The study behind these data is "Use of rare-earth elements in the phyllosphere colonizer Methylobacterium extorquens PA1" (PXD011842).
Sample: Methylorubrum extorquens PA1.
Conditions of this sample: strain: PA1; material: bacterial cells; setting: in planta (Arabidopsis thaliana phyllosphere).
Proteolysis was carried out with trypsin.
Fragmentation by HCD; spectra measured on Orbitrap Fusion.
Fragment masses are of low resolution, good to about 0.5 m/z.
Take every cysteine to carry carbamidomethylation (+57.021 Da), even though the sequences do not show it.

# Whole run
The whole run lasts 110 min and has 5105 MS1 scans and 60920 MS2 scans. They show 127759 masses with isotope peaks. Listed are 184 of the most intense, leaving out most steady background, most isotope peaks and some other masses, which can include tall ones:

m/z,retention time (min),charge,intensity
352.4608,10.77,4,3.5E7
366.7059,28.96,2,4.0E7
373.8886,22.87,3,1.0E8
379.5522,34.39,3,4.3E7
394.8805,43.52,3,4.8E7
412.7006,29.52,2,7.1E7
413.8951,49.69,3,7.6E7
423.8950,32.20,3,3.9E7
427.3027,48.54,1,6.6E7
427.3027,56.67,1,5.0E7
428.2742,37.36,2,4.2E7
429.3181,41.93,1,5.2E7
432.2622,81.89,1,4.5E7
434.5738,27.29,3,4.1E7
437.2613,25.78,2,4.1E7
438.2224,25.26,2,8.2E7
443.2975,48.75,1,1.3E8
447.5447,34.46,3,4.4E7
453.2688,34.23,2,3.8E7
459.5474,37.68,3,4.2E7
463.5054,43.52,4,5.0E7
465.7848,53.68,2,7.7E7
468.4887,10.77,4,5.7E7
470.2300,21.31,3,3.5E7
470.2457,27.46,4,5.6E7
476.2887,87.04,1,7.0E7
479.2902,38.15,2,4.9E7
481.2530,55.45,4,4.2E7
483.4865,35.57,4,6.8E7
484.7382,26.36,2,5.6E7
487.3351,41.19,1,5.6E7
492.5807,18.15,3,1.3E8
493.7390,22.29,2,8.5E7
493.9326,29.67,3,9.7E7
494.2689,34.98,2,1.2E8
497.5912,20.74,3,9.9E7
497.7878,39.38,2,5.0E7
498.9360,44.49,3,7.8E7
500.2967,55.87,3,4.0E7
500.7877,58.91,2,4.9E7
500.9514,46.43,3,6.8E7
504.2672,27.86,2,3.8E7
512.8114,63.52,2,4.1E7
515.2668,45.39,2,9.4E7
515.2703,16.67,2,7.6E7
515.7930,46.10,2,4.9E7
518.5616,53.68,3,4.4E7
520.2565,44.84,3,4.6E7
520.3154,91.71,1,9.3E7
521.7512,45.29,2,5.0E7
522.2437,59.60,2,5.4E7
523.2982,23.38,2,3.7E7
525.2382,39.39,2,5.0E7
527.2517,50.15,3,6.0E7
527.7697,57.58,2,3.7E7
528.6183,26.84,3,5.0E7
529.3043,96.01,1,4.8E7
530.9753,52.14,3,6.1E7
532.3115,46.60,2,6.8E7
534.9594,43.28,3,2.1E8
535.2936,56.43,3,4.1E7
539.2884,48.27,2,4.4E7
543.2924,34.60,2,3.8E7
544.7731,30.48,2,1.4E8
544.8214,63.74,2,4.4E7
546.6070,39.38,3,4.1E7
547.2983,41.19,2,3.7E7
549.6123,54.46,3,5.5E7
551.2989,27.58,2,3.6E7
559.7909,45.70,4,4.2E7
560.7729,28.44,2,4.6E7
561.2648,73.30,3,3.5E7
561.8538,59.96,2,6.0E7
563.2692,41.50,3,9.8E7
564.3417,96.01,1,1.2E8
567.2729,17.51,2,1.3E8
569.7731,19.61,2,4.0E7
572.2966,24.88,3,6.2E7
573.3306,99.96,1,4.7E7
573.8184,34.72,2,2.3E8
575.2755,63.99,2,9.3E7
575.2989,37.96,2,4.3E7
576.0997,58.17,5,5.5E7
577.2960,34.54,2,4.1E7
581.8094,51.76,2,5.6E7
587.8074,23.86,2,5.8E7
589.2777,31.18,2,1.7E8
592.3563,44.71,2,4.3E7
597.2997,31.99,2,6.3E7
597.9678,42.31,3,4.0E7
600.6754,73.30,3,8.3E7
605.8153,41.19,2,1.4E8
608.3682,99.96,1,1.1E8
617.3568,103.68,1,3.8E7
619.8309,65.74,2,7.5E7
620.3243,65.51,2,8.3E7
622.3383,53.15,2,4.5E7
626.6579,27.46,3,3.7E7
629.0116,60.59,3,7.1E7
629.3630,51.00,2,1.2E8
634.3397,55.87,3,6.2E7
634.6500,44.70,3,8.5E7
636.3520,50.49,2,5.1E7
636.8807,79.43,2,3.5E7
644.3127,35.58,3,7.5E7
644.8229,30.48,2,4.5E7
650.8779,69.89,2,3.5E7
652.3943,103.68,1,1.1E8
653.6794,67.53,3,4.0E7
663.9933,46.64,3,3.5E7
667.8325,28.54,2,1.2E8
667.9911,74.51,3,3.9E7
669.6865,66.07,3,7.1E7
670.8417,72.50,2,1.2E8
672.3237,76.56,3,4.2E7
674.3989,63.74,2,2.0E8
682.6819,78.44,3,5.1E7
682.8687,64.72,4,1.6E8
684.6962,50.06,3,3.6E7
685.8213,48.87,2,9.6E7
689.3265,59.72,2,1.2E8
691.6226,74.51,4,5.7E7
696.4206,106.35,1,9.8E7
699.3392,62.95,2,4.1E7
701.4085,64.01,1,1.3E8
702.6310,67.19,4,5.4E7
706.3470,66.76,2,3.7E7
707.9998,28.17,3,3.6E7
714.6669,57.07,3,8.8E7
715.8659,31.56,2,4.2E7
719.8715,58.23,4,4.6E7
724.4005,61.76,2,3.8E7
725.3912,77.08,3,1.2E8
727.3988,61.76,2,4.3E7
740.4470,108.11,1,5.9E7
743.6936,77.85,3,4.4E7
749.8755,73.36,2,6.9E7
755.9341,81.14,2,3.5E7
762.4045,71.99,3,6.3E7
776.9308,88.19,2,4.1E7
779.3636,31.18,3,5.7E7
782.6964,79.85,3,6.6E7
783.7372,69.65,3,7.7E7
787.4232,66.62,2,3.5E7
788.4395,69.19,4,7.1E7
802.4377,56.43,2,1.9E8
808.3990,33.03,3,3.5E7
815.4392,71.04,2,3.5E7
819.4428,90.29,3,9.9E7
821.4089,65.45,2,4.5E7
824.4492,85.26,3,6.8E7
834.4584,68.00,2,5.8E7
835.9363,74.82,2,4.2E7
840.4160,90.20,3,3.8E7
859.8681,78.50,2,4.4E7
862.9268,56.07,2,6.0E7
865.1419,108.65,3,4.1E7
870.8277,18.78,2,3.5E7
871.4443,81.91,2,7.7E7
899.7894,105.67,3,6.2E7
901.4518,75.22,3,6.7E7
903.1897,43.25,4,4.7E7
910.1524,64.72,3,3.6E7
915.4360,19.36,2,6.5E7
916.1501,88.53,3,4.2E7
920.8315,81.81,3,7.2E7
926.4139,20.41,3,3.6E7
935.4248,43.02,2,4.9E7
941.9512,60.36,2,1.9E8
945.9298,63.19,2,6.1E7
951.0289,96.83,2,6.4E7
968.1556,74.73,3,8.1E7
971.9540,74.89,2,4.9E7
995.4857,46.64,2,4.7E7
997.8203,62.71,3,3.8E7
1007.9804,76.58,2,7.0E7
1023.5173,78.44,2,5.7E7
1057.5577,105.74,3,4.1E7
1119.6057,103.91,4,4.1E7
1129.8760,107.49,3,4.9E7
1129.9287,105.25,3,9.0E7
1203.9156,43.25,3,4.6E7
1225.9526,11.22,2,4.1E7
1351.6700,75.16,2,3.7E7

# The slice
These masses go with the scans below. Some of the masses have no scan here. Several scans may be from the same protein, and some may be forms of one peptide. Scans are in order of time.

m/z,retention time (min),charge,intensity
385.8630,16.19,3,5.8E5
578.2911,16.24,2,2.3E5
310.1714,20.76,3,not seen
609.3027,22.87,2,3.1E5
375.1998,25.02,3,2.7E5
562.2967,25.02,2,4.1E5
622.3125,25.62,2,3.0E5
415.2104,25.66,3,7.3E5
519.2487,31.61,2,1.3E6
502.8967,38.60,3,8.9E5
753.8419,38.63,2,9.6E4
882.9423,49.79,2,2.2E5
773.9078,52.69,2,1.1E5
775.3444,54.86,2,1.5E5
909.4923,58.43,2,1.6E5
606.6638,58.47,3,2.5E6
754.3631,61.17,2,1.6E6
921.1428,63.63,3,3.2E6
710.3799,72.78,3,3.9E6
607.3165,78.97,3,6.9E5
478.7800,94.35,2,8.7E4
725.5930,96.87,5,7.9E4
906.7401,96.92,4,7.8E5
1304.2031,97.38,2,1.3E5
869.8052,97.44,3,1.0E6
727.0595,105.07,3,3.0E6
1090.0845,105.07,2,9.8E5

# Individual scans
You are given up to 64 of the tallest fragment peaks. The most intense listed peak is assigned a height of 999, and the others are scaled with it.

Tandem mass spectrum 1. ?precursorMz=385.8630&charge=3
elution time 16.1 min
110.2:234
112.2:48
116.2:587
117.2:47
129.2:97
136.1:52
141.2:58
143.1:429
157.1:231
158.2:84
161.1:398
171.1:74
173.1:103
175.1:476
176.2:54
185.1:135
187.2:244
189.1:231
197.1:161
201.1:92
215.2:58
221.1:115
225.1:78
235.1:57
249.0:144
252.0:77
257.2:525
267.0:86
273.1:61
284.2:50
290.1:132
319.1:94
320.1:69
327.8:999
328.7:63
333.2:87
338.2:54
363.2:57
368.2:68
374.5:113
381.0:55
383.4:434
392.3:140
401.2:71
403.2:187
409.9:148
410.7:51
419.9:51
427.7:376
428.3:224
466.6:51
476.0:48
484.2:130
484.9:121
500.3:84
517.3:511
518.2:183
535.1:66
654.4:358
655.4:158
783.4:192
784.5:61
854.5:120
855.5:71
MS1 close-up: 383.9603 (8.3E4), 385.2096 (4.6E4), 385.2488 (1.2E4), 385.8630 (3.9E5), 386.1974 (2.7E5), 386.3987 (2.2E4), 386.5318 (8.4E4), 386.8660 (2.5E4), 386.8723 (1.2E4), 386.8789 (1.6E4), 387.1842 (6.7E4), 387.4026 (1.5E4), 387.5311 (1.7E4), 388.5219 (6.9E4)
Interpreted peaks: 175.1 [y1]; 290.1 [y2]; 403.2 [y3]; 517.3 [y4]; 654.4 [y5]; 327.8 [y5^2]; 783.4 [y6]; 392.3 [y6^2]; 854.5 [y7]; 427.7 [y7^2]; 189.1 [b2]; 187.2 [b4^2]; 157.1 [y1-H2O]; 273.1 [y2-NH3]; 500.3 [y4-NH3]; 383.4 [y6-H2O^2]; 171.1 [b2-H2O]; 284.2 [b3-H2O]; 368.2 [b7-H2O^2]; 161.1 [a2]; 484.2 [y8^2 or b5-H2O]; 518.2 [y4 iso1]; 655.4 [y5 iso1]; 784.5 [y6 iso1]; 855.5 [y7 iso1]
Best match: STLAEHNLDR (99%)
Protein: Acyl-CoA dehydrogenase (TK0001_1882, A0A2N9AM92, Methylorubrum extorquens)

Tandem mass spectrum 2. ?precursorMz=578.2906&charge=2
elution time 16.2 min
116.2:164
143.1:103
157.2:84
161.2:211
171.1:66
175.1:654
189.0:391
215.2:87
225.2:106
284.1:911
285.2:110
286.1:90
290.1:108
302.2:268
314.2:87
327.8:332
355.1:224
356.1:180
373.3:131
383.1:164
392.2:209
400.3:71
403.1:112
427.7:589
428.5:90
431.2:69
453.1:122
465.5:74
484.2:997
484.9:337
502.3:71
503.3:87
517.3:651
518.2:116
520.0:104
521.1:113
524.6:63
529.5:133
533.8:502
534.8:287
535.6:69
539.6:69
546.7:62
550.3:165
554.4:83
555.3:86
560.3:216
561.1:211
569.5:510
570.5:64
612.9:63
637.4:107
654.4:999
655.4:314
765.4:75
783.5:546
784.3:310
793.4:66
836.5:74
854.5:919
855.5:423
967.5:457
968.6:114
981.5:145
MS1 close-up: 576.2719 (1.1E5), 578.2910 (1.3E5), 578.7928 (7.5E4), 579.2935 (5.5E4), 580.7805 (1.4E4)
The same neutral mass as scan 1, in a different charge state and at about the same time. Shared peaks include that scan's y3, y4, y5, y5^2, y6, y6^2, y7 and y7^2.
Interpreted peaks: 175.1 [y1]; 290.1 [y2]; 403.1 [y3]; 517.3 [y4]; 654.4 [y5]; 327.8 [y5^2]; 783.5 [y6]; 392.2 [y6^2]; 854.5 [y7]; 427.7 [y7^2]; 967.5 [y8]; 189.0 [b2]; 302.2 [b3]; 373.3 [b4]; 502.3 [b5]; 981.5 [b9]; 637.4 [y5-NH3]; 765.4 [y6-H2O]; 836.5 [y7-H2O]; 171.1 [b2-H2O]; 284.1 [b3-H2O]; 161.2 [a2]; 484.2 [y8^2 or b5-H2O]; 569.5 [prec-H2O^2]; 518.2 [y4 iso1]; 655.4 [y5 iso1]; 784.3 [y6 iso1]; 855.5 [y7 iso1]; 968.6 [y8 iso1]
Best match: STLAEHNLDR (99%)
Protein: Acyl-CoA dehydrogenase (TK0001_1882, A0A2N9AM92, Methylorubrum extorquens)

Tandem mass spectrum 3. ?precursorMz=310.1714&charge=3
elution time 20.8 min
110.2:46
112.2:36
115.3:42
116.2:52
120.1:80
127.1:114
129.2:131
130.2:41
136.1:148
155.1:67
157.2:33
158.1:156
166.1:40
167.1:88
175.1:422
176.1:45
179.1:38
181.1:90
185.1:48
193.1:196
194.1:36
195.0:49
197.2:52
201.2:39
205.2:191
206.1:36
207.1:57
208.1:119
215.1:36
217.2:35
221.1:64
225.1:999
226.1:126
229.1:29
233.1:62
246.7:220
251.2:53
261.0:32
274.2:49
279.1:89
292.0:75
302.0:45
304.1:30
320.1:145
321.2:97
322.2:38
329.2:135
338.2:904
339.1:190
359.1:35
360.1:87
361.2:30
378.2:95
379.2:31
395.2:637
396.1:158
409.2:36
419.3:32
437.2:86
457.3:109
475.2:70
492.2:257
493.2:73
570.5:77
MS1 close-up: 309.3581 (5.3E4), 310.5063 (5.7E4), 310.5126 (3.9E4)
Interpreted peaks: 175.1 [y1]; 395.2 [y3]; 492.2 [y4]; 246.7 [y4^2]; 225.1 [b2]; 437.2 [b4]; 158.1 [y1-NH3]; 207.1 [b2-H2O]; 320.1 [b3-H2O or y2-H2O]; 338.2 [y2 or b3]; 378.2 [y3-NH3 or b7^2]; 136.1 [imm(Y)]; 396.1 [y3 iso1]; 493.2 [y4 iso1]
Best match: SHLVPGYR (98%)
Protein: Acyl-CoA dehydrogenase (TK0001_1882, A0A2N9AM92, Methylorubrum extorquens)

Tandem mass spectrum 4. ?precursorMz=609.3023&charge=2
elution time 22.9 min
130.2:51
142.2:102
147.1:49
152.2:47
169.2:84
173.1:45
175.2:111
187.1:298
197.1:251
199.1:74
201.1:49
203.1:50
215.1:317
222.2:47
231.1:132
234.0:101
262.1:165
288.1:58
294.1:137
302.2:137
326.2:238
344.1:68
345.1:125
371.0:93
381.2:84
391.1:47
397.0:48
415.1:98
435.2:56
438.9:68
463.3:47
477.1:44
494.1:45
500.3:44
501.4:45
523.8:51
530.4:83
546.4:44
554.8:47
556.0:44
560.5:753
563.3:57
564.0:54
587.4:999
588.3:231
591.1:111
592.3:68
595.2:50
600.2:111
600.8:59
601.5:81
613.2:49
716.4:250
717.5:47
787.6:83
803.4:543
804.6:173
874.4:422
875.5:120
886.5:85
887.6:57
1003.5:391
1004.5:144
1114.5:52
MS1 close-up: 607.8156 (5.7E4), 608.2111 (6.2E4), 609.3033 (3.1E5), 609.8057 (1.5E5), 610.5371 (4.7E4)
Interpreted peaks: 175.2 [y1]; 262.1 [y2]; 391.1 [y3]; 587.4 [y5]; 294.1 [y5^2]; 716.4 [y6]; 803.4 [y7]; 874.4 [y8]; 1003.5 [y9]; 215.1 [b2]; 197.1 [b2-H2O]; 326.2 [b3-H2O]; 613.2 [b6-H2O]; 187.1 [a2]; 600.2 [prec-H2O^2]; 588.3 [y5 iso1]; 717.5 [y6 iso1]; 804.6 [y7 iso1]; 875.5 [y8 iso1]; 1004.5 [y9 iso1]
Best match: LTEASEPVESR (99%)
Protein: Glycerophosphodiester phosphodiesterase (BK022_25955, A0A1S1NZT5, Methylorubrum extorquens)

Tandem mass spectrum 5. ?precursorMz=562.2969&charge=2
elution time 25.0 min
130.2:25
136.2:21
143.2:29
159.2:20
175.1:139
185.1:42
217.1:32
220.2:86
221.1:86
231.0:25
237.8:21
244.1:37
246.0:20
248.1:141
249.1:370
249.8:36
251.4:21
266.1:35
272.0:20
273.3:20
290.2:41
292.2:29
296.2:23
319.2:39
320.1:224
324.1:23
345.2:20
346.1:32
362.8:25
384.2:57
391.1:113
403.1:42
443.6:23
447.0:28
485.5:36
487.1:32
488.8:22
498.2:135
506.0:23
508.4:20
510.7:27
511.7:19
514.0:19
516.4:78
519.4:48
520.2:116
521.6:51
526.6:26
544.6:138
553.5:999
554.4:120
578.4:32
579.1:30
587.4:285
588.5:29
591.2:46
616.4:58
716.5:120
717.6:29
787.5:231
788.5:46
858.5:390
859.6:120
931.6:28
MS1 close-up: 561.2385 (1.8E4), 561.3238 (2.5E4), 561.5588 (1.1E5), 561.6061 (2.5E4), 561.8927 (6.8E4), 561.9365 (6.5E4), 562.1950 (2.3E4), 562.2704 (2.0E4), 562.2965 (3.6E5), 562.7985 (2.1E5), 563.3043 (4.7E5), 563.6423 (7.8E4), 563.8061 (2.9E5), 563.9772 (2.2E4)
Interpreted peaks: 175.1 [y1]; 290.2 [y2]; 516.4 [y4]; 587.4 [y5]; 716.5 [y6]; 787.5 [y7]; 858.5 [y8]; 266.1 [b2]; 248.1 [b2-H2O]; 249.1 [b2-NH3]; 319.2 [b3-H2O]; 320.1 [b3-NH3]; 391.1 [b4-NH3]; 520.2 [b5-NH3]; 498.2 [y9^2 or y4-H2O]; 553.5 [prec-H2O^2]; 588.5 [y5 iso1]; 717.6 [y6 iso1]; 788.5 [y7 iso1]; 859.6 [y8 iso1]
Best match: QHAAEALLDR (99%)
Protein: Acyl-CoA dehydrogenase (TK0001_1882, A0A2N9AM92, Methylorubrum extorquens)

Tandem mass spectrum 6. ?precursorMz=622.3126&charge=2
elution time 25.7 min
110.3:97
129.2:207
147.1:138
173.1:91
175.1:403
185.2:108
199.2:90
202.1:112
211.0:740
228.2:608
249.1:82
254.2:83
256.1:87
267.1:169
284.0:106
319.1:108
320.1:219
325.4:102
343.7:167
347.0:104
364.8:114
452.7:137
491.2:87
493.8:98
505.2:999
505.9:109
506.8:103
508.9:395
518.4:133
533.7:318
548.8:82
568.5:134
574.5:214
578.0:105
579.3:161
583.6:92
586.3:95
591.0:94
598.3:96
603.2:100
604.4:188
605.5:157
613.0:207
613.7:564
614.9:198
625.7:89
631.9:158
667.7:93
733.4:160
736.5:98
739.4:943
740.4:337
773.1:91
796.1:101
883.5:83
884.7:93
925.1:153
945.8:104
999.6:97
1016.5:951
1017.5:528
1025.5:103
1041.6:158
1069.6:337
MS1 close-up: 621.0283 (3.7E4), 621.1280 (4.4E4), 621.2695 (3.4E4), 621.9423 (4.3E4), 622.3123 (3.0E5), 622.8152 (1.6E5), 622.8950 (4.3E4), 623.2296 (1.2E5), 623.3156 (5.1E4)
Interpreted peaks: 175.1 [y1]; 505.2 [y5]; 733.4 [y7]; 1016.5 [y9]; 508.9 [y9^2]; 228.2 [b2]; 739.4 [b6]; 883.5 [b8]; 1069.6 [b10]; 613.7 [prec-H2O^2]; 740.4 [b6 iso1]; 1017.5 [y9 iso1]
Best match: ARPWIDSGGER (99%)
Protein: Acyl-CoA dehydrogenase (TK0001_1882, A0A2N9AM92, Methylorubrum extorquens)

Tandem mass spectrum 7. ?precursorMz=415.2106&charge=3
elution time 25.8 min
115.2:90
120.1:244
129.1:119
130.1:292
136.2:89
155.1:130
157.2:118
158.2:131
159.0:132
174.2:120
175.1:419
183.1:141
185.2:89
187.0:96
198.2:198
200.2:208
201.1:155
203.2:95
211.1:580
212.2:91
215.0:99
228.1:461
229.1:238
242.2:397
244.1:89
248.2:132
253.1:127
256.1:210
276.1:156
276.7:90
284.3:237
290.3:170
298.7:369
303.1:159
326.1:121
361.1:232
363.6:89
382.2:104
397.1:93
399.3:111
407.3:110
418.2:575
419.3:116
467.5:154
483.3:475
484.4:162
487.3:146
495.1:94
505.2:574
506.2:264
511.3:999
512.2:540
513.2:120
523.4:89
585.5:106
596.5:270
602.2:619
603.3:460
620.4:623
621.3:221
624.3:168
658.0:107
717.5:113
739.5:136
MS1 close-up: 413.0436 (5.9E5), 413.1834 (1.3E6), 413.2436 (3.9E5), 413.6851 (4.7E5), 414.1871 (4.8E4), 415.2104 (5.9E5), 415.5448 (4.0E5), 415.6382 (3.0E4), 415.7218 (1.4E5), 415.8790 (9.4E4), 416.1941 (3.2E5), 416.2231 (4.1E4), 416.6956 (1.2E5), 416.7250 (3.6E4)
Same neutral mass as scan 6, at another charge and at about the same time. Shared peaks include that scan's b2, b6, y1 and y5.
Interpreted peaks: 175.1 [y1]; 361.1 [y3]; 418.2 [y4]; 505.2 [y5]; 253.1 [y5^2]; 620.4 [y6]; 228.1 [b2]; 511.3 [b4]; 256.1 [b4^2]; 624.3 [b5]; 739.5 [b6]; 211.1 [b2-NH3]; 159.0 [imm(W)]; 419.3 [y4 iso1]; 506.2 [y5 iso1]; 621.3 [y6 iso1]
Best match: ARPWIDSGGER (99%)
Protein: Acyl-CoA dehydrogenase (TK0001_1882, A0A2N9AM92, Methylorubrum extorquens)

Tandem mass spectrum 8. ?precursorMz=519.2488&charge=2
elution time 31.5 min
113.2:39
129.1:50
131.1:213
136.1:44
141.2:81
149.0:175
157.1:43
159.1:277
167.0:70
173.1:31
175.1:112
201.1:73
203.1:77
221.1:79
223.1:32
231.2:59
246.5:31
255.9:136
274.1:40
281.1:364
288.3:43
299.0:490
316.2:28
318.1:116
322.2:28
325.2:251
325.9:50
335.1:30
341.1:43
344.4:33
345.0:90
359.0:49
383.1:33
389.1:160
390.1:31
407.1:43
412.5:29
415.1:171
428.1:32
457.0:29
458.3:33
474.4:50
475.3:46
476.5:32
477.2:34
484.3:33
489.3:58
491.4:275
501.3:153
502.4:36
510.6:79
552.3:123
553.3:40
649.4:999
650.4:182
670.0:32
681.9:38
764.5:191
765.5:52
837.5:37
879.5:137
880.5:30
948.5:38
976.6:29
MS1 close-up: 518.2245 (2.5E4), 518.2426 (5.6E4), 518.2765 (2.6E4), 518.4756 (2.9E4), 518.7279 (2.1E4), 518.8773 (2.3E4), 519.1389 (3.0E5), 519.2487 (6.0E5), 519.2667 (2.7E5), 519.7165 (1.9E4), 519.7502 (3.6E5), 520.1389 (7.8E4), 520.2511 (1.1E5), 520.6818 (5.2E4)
Interpreted peaks: 175.1 [y1]; 288.3 [y2]; 552.3 [y4]; 649.4 [y5]; 325.2 [y5^2]; 764.5 [y6]; 879.5 [y7]; 159.1 [b2]; 274.1 [b3]; 389.1 [b4]; 157.1 [y1-H2O]; 948.5 [y8-H2O]; 131.1 [a2]; 136.1 [imm(Y)]; 390.1 [b4 iso1]; 553.3 [y4 iso1]; 650.4 [y5 iso1]; 765.5 [y6 iso1]; 880.5 [y7 iso1]
Best match: ASDDPYTIR (99%)
Protein: Acyl-CoA dehydrogenase (TK0001_1882, A0A2N9AM92, Methylorubrum extorquens)

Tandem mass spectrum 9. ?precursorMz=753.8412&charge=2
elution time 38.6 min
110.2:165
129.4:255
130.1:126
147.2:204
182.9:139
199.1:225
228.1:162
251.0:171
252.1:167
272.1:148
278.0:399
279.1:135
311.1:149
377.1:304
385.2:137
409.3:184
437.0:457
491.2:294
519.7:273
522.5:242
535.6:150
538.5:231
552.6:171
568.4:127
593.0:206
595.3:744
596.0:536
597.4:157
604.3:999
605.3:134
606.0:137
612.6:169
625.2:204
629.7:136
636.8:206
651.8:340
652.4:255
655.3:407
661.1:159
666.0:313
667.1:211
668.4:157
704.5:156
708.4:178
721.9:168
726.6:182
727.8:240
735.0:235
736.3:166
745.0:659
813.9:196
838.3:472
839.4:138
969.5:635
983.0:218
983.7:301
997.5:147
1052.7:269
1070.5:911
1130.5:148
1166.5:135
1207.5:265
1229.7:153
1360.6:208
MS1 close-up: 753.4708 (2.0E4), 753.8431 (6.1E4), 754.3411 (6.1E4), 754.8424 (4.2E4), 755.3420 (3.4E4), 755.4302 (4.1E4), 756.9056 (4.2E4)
Interpreted peaks: 147.2 [y1]; 278.0 [y2]; 377.1 [y3]; 491.2 [y5]; 838.3 [y8]; 969.5 [y9]; 1070.5 [y10]; 1207.5 [y11]; 604.3 [y11^2]; 661.1 [y12^2]; 437.0 [b4]; 1130.5 [b11]; 1229.7 [b12]; 1360.6 [b13]; 130.1 [y1-NH3]; 272.1 [a3]; 409.3 [a4]; 745.0 [prec-H2O^2]; 110.2 [imm(H)]; 839.4 [y8 iso1]
Best match: GELHTMSMEGGVMK (99%)
Protein: Copper chaperone PCu(A)C (KEC54_08055, A0AAX3WM57, Methylorubrum extorquens)

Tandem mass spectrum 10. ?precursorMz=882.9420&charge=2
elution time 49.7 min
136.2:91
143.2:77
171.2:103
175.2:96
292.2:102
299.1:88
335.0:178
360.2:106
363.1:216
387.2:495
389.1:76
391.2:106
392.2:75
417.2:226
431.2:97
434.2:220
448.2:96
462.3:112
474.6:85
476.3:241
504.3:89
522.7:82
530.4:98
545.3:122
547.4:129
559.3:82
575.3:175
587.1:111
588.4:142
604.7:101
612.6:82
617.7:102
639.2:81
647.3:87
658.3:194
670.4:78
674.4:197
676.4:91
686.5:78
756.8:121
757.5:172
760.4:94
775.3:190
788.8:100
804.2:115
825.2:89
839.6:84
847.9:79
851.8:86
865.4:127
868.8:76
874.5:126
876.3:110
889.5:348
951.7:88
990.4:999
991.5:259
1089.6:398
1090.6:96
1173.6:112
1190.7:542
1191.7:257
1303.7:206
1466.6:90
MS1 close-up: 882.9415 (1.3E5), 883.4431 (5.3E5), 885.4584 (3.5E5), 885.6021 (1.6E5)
Interpreted peaks: 175.2 [y1]; 387.2 [y3]; 674.4 [y6]; 775.3 [y7]; 889.5 [y8]; 990.4 [y9]; 1089.6 [y10]; 545.3 [y10^2]; 1190.7 [y11]; 1303.7 [y12]; 1466.6 [y13]; 171.2 [b2]; 299.1 [b4]; 462.3 [b5]; 575.3 [b6]; 676.4 [b7]; 1173.6 [y11-NH3]; 658.3 [b7-H2O]; 143.2 [a2]; 434.2 [a5]; 547.4 [a6]; 136.2 [imm(Y)]; 991.5 [y9 iso1]; 1090.6 [y10 iso1]; 1191.7 [y11 iso1]
Best match: VAAGYLTVTNTGTEPDR (99%)
Protein: Copper chaperone PCu(A)C (KEC54_08055, A0AAX3WM57, Methylorubrum extorquens)

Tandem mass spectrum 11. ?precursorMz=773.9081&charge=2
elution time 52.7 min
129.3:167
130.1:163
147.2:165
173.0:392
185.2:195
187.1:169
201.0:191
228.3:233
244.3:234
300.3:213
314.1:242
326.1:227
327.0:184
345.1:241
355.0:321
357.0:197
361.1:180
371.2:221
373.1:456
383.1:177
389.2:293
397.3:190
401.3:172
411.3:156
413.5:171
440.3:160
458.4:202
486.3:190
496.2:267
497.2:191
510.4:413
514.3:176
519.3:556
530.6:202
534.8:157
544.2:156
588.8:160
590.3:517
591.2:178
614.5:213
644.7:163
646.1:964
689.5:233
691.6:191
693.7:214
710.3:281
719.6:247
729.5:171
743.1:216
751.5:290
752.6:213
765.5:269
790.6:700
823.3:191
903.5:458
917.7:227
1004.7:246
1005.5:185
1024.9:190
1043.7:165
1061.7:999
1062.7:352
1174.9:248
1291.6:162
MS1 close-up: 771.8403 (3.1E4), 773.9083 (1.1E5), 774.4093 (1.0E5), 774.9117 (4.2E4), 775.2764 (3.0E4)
Interpreted peaks: 361.1 [y3]; 519.3 [y5]; 590.3 [y6]; 689.5 [y7]; 790.6 [y8]; 903.5 [y9]; 1004.7 [y10]; 1061.7 [y11]; 1174.9 [y12]; 173.0 [b2]; 244.3 [b3]; 373.1 [b4]; 486.3 [b5]; 1043.7 [y11-H2O]; 458.4 [a5]; 591.2 [y6 iso1]; 1005.5 [y10 iso1]; 1062.7 [y11 iso1]
Best match: TAAELGTLTVAGTGER (99%)
Protein: Glycerophosphodiester phosphodiesterase (BK022_25955, A0A1S1NZT5, Methylorubrum extorquens)

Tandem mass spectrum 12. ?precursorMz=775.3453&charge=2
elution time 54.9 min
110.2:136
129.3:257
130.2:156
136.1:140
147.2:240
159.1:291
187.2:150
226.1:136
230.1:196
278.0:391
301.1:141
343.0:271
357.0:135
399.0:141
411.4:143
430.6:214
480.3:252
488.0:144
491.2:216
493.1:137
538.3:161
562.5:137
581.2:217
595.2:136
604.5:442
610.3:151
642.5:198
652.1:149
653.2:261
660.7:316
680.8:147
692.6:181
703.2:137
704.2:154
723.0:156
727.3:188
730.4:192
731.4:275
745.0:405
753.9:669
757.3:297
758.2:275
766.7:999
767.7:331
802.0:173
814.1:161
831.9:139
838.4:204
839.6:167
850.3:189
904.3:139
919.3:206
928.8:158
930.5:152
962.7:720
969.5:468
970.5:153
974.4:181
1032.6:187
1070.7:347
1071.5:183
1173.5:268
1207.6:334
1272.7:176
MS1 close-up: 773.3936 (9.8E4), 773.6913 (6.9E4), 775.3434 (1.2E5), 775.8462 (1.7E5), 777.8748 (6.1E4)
Against scan 9, this peptide measures about 43.01 Da heavier. The peaks in common include that scan's y2, y5, y8, y9, y10, y11, y11^2 and y12^2. Moved by the same mass: scan 9's b4 to 480.3, b11 to 1173.5, b12 to 1272.7.
Interpreted peaks: 147.2 [y1]; 278.0 [y2]; 491.2 [y5]; 838.4 [y8]; 969.5 [y9]; 1070.7 [y10]; 1207.6 [y11]; 604.5 [y11^2]; 660.7 [y12^2]; 230.1 [b2]; 343.0 [b3]; 480.3 [b4]; 581.2 [b5]; 930.5 [b8]; 1173.5 [b11]; 1272.7 [b12]; 766.7 [prec-H2O^2]; 110.2 [imm(H)]; 970.5 [y9 iso1]
Best match: (+43.01)-GELHTMSMEGGVMK (65%)
Protein: Copper chaperone PCu(A)C (KEC54_08055, A0AAX3WM57, Methylorubrum extorquens), if the peptide is right

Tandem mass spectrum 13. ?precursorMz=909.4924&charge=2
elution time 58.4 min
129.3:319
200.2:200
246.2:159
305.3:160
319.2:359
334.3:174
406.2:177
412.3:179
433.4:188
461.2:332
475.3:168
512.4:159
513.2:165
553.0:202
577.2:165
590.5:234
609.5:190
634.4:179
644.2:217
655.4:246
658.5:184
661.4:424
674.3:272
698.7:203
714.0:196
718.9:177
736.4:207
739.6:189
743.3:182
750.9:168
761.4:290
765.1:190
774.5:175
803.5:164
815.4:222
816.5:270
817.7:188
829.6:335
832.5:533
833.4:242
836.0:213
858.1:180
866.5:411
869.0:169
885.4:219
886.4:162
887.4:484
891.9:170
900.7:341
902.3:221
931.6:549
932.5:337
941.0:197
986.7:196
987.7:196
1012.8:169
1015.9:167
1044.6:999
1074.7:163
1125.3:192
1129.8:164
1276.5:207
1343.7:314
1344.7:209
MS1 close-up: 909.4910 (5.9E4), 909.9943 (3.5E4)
Interpreted peaks: 305.3 [y3]; 461.2 [y5]; 761.4 [y8]; 832.5 [y9]; 931.6 [y10]; 1044.6 [y11]; 1343.7 [y14]; 736.4 [y15^2]; 200.2 [b3]; 475.3 [b5]; 661.4 [b7]; 774.5 [b8]; 887.4 [b9]; 129.3 [y1-H2O]; 815.4 [y9-NH3]; 829.6 [y17-H2O^2]; 319.2 [a4]; 900.7 [prec-H2O^2]; 833.4 [y9 iso1]; 932.5 [y10 iso1]; 1344.7 [y14 iso1]
Best match: AAGFKDAILVAANDGVGTK (99%)
Protein: Phosphoribosylformylglycinamidine cyclo-ligase (purM, A0AAX3WL74, Methylorubrum extorquens)

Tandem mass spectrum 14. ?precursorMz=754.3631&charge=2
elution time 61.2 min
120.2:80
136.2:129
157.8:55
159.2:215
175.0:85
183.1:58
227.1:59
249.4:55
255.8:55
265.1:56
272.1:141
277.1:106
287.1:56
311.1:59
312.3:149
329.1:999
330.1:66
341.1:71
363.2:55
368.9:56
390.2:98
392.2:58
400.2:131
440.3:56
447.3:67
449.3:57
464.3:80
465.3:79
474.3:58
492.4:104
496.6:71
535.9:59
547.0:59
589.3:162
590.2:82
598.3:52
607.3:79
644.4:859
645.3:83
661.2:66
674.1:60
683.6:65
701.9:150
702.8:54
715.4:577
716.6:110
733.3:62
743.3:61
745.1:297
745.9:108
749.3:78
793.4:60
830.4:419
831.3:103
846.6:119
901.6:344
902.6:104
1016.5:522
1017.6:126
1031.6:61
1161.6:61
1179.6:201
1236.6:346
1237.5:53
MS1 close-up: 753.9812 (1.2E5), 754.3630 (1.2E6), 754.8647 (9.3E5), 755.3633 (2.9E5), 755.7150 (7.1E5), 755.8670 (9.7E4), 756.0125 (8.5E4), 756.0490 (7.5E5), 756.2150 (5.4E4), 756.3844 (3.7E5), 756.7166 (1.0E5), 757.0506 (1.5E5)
Interpreted peaks: 175.0 [y1]; 400.2 [y4]; 644.4 [y6]; 715.4 [y7]; 830.4 [y8]; 901.6 [y9]; 1016.5 [y10]; 1236.6 [y12]; 159.2 [b2]; 272.1 [b3]; 492.4 [b5]; 607.3 [b6]; 793.4 [b8]; 474.3 [b5-H2O]; 589.3 [b6-H2O]; 846.6 [b9-H2O]; 464.3 [a5]; 312.3 [y3-NH3 or b4-NH3]; 329.1 [b4 or y3]; 1179.6 [y11 or b12]; 120.2 [imm(F)]; 136.2 [imm(Y)]; 590.2 [b6-H2O iso1]; 645.3 [y6 iso1]; 716.6 [y7 iso1]; 831.3 [y8 iso1]; 902.6 [y9 iso1]; 1017.6 [y10 iso1]; 1237.5 [y12 iso1]
Best match: TGLGYDADAPFAPGR (99%)
Protein: Phosphoribosylformylglycinamidine cyclo-ligase (purM, A0AAX3WL74, Methylorubrum extorquens)

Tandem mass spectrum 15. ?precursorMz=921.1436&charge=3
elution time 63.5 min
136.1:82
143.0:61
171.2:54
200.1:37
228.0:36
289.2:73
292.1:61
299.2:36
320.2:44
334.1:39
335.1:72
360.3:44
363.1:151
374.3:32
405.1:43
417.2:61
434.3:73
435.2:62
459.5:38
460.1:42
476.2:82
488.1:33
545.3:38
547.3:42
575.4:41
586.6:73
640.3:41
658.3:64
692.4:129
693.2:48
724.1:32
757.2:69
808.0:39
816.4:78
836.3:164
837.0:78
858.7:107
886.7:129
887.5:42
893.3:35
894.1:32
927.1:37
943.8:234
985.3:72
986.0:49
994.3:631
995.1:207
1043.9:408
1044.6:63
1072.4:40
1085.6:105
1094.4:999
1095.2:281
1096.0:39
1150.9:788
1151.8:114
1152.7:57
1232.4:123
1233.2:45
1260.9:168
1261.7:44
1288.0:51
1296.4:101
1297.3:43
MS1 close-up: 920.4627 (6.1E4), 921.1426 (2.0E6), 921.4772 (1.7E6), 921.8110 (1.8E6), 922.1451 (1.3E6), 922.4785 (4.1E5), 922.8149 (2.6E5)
Compared with scan 10, this peptide measures about 996.54 Da heavier. Recurring here: scan 10's b2, b4 and b6. Shifted by that mass, divided by the ion's charge: that scan's y10^2 to 1043.9 (y21^2 here).
Interpreted peaks: 374.3 [y4]; 692.4 [y14^2]; 836.3 [y17^2]; 886.7 [y18^2]; 943.8 [y19^2]; 994.3 [y20^2]; 1043.9 [y21^2]; 1094.4 [y22^2]; 1150.9 [y23^2]; 1232.4 [y24^2]; 1260.9 [y25^2]; 1296.4 [y26^2]; 171.2 [b2]; 299.2 [b4]; 575.4 [b6]; 658.3 [b7-H2O]; 136.1 [imm(Y)]
Best match: VAAGYLTVTNTGTEPDRLTGGAIEAAGR (99%)
Protein: Copper chaperone PCu(A)C (KEC54_08055, A0AAX3WM57, Methylorubrum extorquens)

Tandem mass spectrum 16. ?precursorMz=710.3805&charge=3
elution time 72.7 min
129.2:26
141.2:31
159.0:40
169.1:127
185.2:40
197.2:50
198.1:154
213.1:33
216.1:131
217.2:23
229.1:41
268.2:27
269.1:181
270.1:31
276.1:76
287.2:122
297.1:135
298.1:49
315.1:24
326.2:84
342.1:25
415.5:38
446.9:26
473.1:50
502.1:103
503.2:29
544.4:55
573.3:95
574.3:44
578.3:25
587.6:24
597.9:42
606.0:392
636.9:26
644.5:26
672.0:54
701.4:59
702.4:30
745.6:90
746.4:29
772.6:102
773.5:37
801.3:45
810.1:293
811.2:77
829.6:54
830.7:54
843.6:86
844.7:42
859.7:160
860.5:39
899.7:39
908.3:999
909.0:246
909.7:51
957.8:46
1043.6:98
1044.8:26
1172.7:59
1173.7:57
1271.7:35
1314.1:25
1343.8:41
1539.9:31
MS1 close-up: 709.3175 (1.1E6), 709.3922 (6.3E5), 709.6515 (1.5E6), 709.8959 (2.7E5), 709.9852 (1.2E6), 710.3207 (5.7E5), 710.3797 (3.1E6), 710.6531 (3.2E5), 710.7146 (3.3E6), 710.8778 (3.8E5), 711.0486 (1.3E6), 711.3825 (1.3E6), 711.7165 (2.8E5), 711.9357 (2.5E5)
Interpreted peaks: 276.1 [y2]; 502.1 [y4]; 573.3 [y5]; 701.4 [y6]; 772.6 [y7]; 843.6 [y8]; 1043.6 [y10]; 1172.7 [y11]; 1271.7 [y12]; 672.0 [y13^2]; 745.6 [y14^2]; 810.1 [y15^2]; 859.7 [y16^2]; 908.3 [y17^2]; 606.0 [y17^3]; 129.2 [b2]; 216.1 [b3]; 315.1 [b4]; 198.1 [b3-H2O]; 297.1 [b4-H2O]; 1539.9 [b16-NH3]; 287.2 [y5^2 or a4]; 503.2 [y4 iso1]; 574.3 [y5 iso1]; 702.4 [y6 iso1]; 773.5 [y7 iso1]; 844.7 [y8 iso1]; 1044.8 [y10 iso1]
Best match: AGSVPVEFAVESLAAKAPETR (99%)
Protein: Copper chaperone PCu(A)C (KEC54_08055, A0AAX3WM57, Methylorubrum extorquens)

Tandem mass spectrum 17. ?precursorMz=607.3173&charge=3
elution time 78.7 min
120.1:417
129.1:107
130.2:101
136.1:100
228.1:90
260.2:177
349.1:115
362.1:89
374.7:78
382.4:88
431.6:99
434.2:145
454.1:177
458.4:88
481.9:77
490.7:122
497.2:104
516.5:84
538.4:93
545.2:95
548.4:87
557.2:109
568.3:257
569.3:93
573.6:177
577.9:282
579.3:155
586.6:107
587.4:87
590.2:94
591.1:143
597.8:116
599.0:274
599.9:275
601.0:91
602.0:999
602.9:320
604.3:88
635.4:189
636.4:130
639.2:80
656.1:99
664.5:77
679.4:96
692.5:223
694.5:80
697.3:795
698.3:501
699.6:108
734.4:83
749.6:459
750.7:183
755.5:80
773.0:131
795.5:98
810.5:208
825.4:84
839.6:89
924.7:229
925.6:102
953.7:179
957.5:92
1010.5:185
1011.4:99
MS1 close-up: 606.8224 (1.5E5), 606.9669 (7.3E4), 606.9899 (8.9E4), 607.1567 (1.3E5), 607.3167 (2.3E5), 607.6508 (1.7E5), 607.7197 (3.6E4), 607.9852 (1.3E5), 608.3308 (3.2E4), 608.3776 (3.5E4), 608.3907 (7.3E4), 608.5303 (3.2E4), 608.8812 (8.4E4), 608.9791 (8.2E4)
Interpreted peaks: 260.2 [y2]; 635.4 [y5]; 692.5 [y6]; 749.6 [y7]; 953.7 [y9]; 1010.5 [y10]; 755.5 [y15^2]; 382.4 [b4]; 568.3 [b6]; 697.3 [b7]; 810.5 [b8]; 434.2 [b9^2]; 924.7 [b10]; 679.4 [b7-H2O]; 129.1 [a1 or y1-H2O]; 120.1 [imm(F)]; 569.3 [b6 iso1]; 750.7 [y7 iso1]; 925.6 [b10 iso1]; 1011.4 [y10 iso1]
Best match: RPGADAEIGGFGGLFDLK (99%)
Protein: Phosphoribosylformylglycinamidine cyclo-ligase (purM, A0AAX3WL74, Methylorubrum extorquens)

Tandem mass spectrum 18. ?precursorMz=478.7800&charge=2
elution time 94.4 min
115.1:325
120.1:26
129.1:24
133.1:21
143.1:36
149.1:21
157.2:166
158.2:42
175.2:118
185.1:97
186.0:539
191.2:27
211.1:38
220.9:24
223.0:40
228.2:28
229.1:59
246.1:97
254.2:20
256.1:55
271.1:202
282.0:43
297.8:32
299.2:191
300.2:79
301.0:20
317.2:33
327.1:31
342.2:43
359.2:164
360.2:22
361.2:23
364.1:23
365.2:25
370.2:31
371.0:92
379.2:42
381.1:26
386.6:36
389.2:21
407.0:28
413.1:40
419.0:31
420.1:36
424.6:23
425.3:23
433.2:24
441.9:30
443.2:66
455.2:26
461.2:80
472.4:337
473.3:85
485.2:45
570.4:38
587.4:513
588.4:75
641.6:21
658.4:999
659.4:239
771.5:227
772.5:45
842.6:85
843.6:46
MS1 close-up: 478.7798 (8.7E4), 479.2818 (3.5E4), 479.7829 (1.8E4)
Interpreted peaks: 175.2 [y1]; 246.1 [y2]; 359.2 [y3]; 658.4 [y6]; 771.5 [y7]; 186.0 [b2]; 299.2 [b3]; 157.2 [y1-H2O]; 228.2 [y2-H2O]; 229.1 [y2-NH3]; 342.2 [y3-NH3]; 271.1 [a3]; 360.2 [y3 iso1]; 659.4 [y6 iso1]; 772.5 [y7 iso1]
Best match: GQIVEALAR (95%)
Protein: Uncharacterized protein (TK0001_5884, A0A2N9AYP9, Methylorubrum extorquens)

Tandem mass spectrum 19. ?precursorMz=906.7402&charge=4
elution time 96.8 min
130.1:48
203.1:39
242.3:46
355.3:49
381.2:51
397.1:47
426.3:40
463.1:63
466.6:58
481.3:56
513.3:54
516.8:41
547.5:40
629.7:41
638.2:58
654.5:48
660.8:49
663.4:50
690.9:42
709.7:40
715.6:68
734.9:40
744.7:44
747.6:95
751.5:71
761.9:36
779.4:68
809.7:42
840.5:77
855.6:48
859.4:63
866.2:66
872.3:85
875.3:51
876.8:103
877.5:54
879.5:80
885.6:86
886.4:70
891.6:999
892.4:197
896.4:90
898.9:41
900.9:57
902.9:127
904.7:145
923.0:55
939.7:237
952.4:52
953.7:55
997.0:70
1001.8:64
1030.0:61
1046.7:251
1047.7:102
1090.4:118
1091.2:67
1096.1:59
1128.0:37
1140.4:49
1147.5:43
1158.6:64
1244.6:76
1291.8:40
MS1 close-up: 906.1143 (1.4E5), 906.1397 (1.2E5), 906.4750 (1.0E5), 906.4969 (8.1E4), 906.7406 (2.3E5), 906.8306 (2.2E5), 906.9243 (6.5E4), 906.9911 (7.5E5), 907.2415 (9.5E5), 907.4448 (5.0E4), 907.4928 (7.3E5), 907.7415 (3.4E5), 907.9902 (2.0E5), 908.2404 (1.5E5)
Interpreted peaks: 1291.8 [y11]; 939.7 [y17^2]; 1046.7 [y19^2]; 1096.1 [y20^2]; 891.6 [y25^3]; 203.1 [b2]; 840.5 [b9]; 953.7 [b10]; 1147.5 [b12]; 1001.8 [b21^2]; 1030.0 [b22^2]; 130.1 [y1-NH3]; 242.3 [y2-H2O]; 638.2 [b7-H2O]; 885.6 [y25-H2O^3 or y25-NH3^3]
Best match: MAPLADGLAIPPGQTVTLAPSGHHLMFLDLTTPLK (90%)
Protein: Copper chaperone PCu(A)C (KEC54_08055, A0AAX3WM57, Methylorubrum extorquens)

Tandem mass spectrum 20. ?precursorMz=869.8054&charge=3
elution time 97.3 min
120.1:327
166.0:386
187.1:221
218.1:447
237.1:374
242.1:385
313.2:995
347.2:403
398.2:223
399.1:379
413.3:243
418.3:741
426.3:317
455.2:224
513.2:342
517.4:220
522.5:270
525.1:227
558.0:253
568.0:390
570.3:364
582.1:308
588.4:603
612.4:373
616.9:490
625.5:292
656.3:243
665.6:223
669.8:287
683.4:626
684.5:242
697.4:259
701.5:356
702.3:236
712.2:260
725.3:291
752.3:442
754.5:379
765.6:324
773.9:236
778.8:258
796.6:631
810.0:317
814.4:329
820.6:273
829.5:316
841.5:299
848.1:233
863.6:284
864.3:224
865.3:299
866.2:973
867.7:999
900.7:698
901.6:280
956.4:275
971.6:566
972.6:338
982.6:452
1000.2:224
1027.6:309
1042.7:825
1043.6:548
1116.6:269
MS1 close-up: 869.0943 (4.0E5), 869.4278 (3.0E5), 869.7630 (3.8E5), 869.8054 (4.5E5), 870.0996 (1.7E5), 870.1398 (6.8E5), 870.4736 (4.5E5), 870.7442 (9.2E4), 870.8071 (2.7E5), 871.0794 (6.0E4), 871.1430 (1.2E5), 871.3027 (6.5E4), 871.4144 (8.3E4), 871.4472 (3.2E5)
Interpreted peaks: 218.1 [y2]; 347.2 [y3]; 418.3 [y4]; 517.4 [y5]; 588.4 [y6]; 701.5 [y7]; 829.5 [y8]; 900.7 [y9]; 971.6 [y10]; 1042.7 [y11]; 765.6 [y16^2]; 814.4 [y17^2]; 242.1 [b3]; 313.2 [b4]; 426.3 [b5]; 612.4 [b7]; 683.4 [b8]; 796.6 [b9]; 867.7 [b10]; 616.9 [b14-H2O^2]; 810.0 [b18-H2O^2]; 684.5 [b8 iso1]; 901.6 [y9 iso1]; 972.6 [y10 iso1]; 1043.6 [y11 iso1]
Best match: AGLAIDAALANPTAESVAAAQIAVAEAK (99%)
Protein: Acyl-CoA dehydrogenase (TK0001_1882, A0A2N9AM92, Methylorubrum extorquens)

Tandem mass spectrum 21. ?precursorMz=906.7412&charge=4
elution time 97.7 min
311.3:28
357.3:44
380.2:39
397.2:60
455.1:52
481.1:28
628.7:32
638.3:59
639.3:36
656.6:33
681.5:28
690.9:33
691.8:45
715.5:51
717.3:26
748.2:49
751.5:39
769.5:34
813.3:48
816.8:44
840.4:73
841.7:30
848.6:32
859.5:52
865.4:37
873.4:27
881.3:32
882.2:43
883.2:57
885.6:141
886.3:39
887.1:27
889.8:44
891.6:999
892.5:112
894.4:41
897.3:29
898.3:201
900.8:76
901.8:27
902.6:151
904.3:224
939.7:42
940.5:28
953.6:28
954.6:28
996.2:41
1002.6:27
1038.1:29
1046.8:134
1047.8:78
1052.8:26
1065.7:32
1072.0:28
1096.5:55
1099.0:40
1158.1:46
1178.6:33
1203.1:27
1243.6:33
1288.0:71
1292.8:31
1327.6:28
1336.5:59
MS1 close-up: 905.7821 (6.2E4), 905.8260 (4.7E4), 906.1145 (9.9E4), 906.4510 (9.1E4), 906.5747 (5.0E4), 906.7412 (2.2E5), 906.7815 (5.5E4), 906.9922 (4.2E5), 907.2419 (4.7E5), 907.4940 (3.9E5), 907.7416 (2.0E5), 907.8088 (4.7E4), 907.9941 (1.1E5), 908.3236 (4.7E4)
Same precursor as scan 19. Shared peaks include that scan's b9, b10, y17^2, y19^2 and y25^3.
Interpreted peaks: 357.3 [y3]; 1178.6 [y10]; 904.3 [y16^2]; 939.7 [y17^2]; 996.2 [y18^2]; 1046.8 [y19^2]; 1288.0 [y24^2]; 1336.5 [y25^2]; 891.6 [y25^3]; 656.6 [b7]; 840.4 [b9]; 953.6 [b10]; 751.5 [b8-H2O]; 885.6 [y25-H2O^3 or y25-NH3^3]; 902.6 [prec-H2O^4]
Best match: MAPLADGLAIPPGQTVTLAPSGHHLMFLDLTTPLK (90%)
Protein: Copper chaperone PCu(A)C (KEC54_08055, A0AAX3WM57, Methylorubrum extorquens)

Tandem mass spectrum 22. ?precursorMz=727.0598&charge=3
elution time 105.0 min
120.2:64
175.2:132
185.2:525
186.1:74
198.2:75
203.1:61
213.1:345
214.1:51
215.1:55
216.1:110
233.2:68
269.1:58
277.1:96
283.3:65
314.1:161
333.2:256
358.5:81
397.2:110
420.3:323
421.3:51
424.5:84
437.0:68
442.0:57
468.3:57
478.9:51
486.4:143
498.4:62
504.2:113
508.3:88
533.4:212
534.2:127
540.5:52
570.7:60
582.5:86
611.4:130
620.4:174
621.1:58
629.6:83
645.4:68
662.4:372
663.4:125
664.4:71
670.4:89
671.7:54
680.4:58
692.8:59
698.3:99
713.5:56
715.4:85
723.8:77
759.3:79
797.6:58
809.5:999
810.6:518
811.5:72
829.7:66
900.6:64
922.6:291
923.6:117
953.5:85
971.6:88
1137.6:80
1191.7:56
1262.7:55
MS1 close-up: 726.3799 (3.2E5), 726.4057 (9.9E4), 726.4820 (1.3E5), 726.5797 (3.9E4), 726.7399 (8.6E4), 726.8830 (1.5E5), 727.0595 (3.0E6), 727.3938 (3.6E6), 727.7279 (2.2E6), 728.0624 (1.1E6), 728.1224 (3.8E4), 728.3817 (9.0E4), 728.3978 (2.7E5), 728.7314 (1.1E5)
Interpreted peaks: 175.2 [y1]; 333.2 [y3]; 420.3 [y4]; 533.4 [y5]; 662.4 [y6]; 809.5 [y7]; 922.6 [y8]; 1137.6 [y10]; 213.1 [b2]; 314.1 [b3]; 645.4 [b6]; 900.6 [b9]; 971.6 [b10]; 486.4 [b10^2]; 629.6 [b13^2]; 1191.7 [y11-NH3]; 1262.7 [y12-NH3]; 698.3 [b7-H2O]; 953.5 [b10-H2O]; 620.4 [b13-H2O^2]; 185.2 [a2]; 120.2 [imm(F)]; 421.3 [y4 iso1]; 663.4 [y6 iso1]; 810.6 [y7 iso1]; 923.6 [y8 iso1]
Best match: VLTTETALAAANTLFELSGTR (99%)
Protein: Acyl-CoA dehydrogenase (TK0001_1882, A0A2N9AM92, Methylorubrum extorquens)

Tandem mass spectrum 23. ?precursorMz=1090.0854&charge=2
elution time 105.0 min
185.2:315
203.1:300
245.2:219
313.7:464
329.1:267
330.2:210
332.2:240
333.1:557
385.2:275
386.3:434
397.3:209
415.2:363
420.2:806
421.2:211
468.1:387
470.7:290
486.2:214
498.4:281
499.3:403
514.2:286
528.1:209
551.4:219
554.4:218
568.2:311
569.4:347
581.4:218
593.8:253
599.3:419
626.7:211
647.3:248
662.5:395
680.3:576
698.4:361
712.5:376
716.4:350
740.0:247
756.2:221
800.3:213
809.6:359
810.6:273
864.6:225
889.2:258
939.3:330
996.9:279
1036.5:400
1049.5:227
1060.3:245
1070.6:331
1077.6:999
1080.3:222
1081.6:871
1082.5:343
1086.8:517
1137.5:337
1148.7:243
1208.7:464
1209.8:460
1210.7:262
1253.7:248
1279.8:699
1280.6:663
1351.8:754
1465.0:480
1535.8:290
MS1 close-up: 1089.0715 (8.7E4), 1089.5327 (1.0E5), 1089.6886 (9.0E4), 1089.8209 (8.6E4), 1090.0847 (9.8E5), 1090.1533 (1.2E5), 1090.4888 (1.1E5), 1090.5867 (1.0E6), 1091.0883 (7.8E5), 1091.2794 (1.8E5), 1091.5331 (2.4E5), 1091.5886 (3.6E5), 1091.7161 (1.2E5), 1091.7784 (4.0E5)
Same neutral mass as scan 22, in a different charge state and at about the same time. The peaks in common include that scan's y3, y4, y6, y7 and y10.
Interpreted peaks: 333.1 [y3]; 420.2 [y4]; 662.5 [y6]; 809.6 [y7]; 1137.5 [y10]; 569.4 [y10^2]; 1208.7 [y11]; 1279.8 [y12]; 415.2 [b4]; 716.4 [b7]; 397.3 [b4-H2O]; 698.4 [b7-H2O]; 185.2 [a2]; 421.2 [y4 iso1]; 1280.6 [y12 iso1]
Best match: VLTTETALAAANTLFELSGTR (99%)
Protein: Acyl-CoA dehydrogenase (TK0001_1882, A0A2N9AM92, Methylorubrum extorquens)

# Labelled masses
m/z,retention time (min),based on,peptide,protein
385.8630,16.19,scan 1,STLAEHNLDR,Acyl-CoA dehydrogenase (A0A2N9AM92)
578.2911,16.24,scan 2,STLAEHNLDR,Acyl-CoA dehydrogenase (A0A2N9AM92)
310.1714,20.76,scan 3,SHLVPGYR,Acyl-CoA dehydrogenase (A0A2N9AM92)
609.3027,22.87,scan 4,LTEASEPVESR,Glycerophosphodiester phosphodiesterase (A0A1S1NZT5)
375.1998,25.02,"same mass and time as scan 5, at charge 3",QHAAEALLDR,Acyl-CoA dehydrogenase (A0A2N9AM92)
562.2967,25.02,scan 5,QHAAEALLDR,Acyl-CoA dehydrogenase (A0A2N9AM92)
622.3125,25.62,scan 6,ARPWIDSGGER,Acyl-CoA dehydrogenase (A0A2N9AM92)
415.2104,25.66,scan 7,ARPWIDSGGER,Acyl-CoA dehydrogenase (A0A2N9AM92)
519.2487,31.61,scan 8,ASDDPYTIR,Acyl-CoA dehydrogenase (A0A2N9AM92)
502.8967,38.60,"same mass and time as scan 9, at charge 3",GELHTMSMEGGVMK,Copper chaperone PCu(A)C (A0AAX3WM57)
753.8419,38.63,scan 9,GELHTMSMEGGVMK,Copper chaperone PCu(A)C (A0AAX3WM57)
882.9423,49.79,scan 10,VAAGYLTVTNTGTEPDR,Copper chaperone PCu(A)C (A0AAX3WM57)
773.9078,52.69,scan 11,TAAELGTLTVAGTGER,Glycerophosphodiester phosphodiesterase (A0A1S1NZT5)
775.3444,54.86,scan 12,(+43.01)-GELHTMSMEGGVMK (uncertain),"Copper chaperone PCu(A)C (A0AAX3WM57), if the peptide is right"
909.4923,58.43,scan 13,AAGFKDAILVAANDGVGTK,purM
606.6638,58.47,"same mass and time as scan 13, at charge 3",AAGFKDAILVAANDGVGTK,purM
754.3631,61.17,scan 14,TGLGYDADAPFAPGR,purM
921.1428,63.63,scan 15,VAAGYLTVTNTGTEPDRLTGGAIEAAGR,Copper chaperone PCu(A)C (A0AAX3WM57)
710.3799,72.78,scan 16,AGSVPVEFAVESLAAKAPETR,Copper chaperone PCu(A)C (A0AAX3WM57)
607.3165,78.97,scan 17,RPGADAEIGGFGGLFDLK,purM
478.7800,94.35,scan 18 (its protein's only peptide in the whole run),GQIVEALAR,Uncharacterized protein (A0A2N9AYP9) (rests on one peptide)
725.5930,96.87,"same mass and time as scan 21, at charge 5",MAPLADGLAIPPGQTVTLAPSGHHLMFLDLTTPLK,Copper chaperone PCu(A)C (A0AAX3WM57)
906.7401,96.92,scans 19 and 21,MAPLADGLAIPPGQTVTLAPSGHHLMFLDLTTPLK,Copper chaperone PCu(A)C (A0AAX3WM57)
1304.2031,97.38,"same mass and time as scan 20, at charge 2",AGLAIDAALANPTAESVAAAQIAVAEAK,Acyl-CoA dehydrogenase (A0A2N9AM92)
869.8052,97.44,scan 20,AGLAIDAALANPTAESVAAAQIAVAEAK,Acyl-CoA dehydrogenase (A0A2N9AM92)
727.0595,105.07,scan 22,VLTTETALAAANTLFELSGTR,Acyl-CoA dehydrogenase (A0A2N9AM92)
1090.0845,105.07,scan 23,VLTTETALAAANTLFELSGTR,Acyl-CoA dehydrogenase (A0A2N9AM92)

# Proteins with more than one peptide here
- Scans 1, 2, 3, 5, 6, 7, 8, 20, 22 and 23: 7 peptides of Acyl-CoA dehydrogenase (TK0001_1882, A0A2N9AM92, Methylorubrum extorquens). These scans cover residues 240-247, 286-305 and 314-382 of its 419 residues.
- Scans 4 and 11: 2 peptides of Glycerophosphodiester phosphodiesterase (BK022_25955, A0A1S1NZT5, Methylorubrum extorquens). These scans cover residues 70-96 of its 253 residues.
- Scans 9, 10, 15, 16, 19 and 21: 5 peptides of Copper chaperone PCu(A)C (KEC54_08055, A0AAX3WM57, Methylorubrum extorquens). These scans cover residues 47-123 and 137-157 of its 174 residues. Scan 12 may belong here too.
- Scans 13, 14 and 17: 3 peptides of Phosphoribosylformylglycinamidine cyclo-ligase (purM, A0AAX3WL74, Methylorubrum extorquens). These scans cover residues 37-73 and 207-221 of its 355 residues.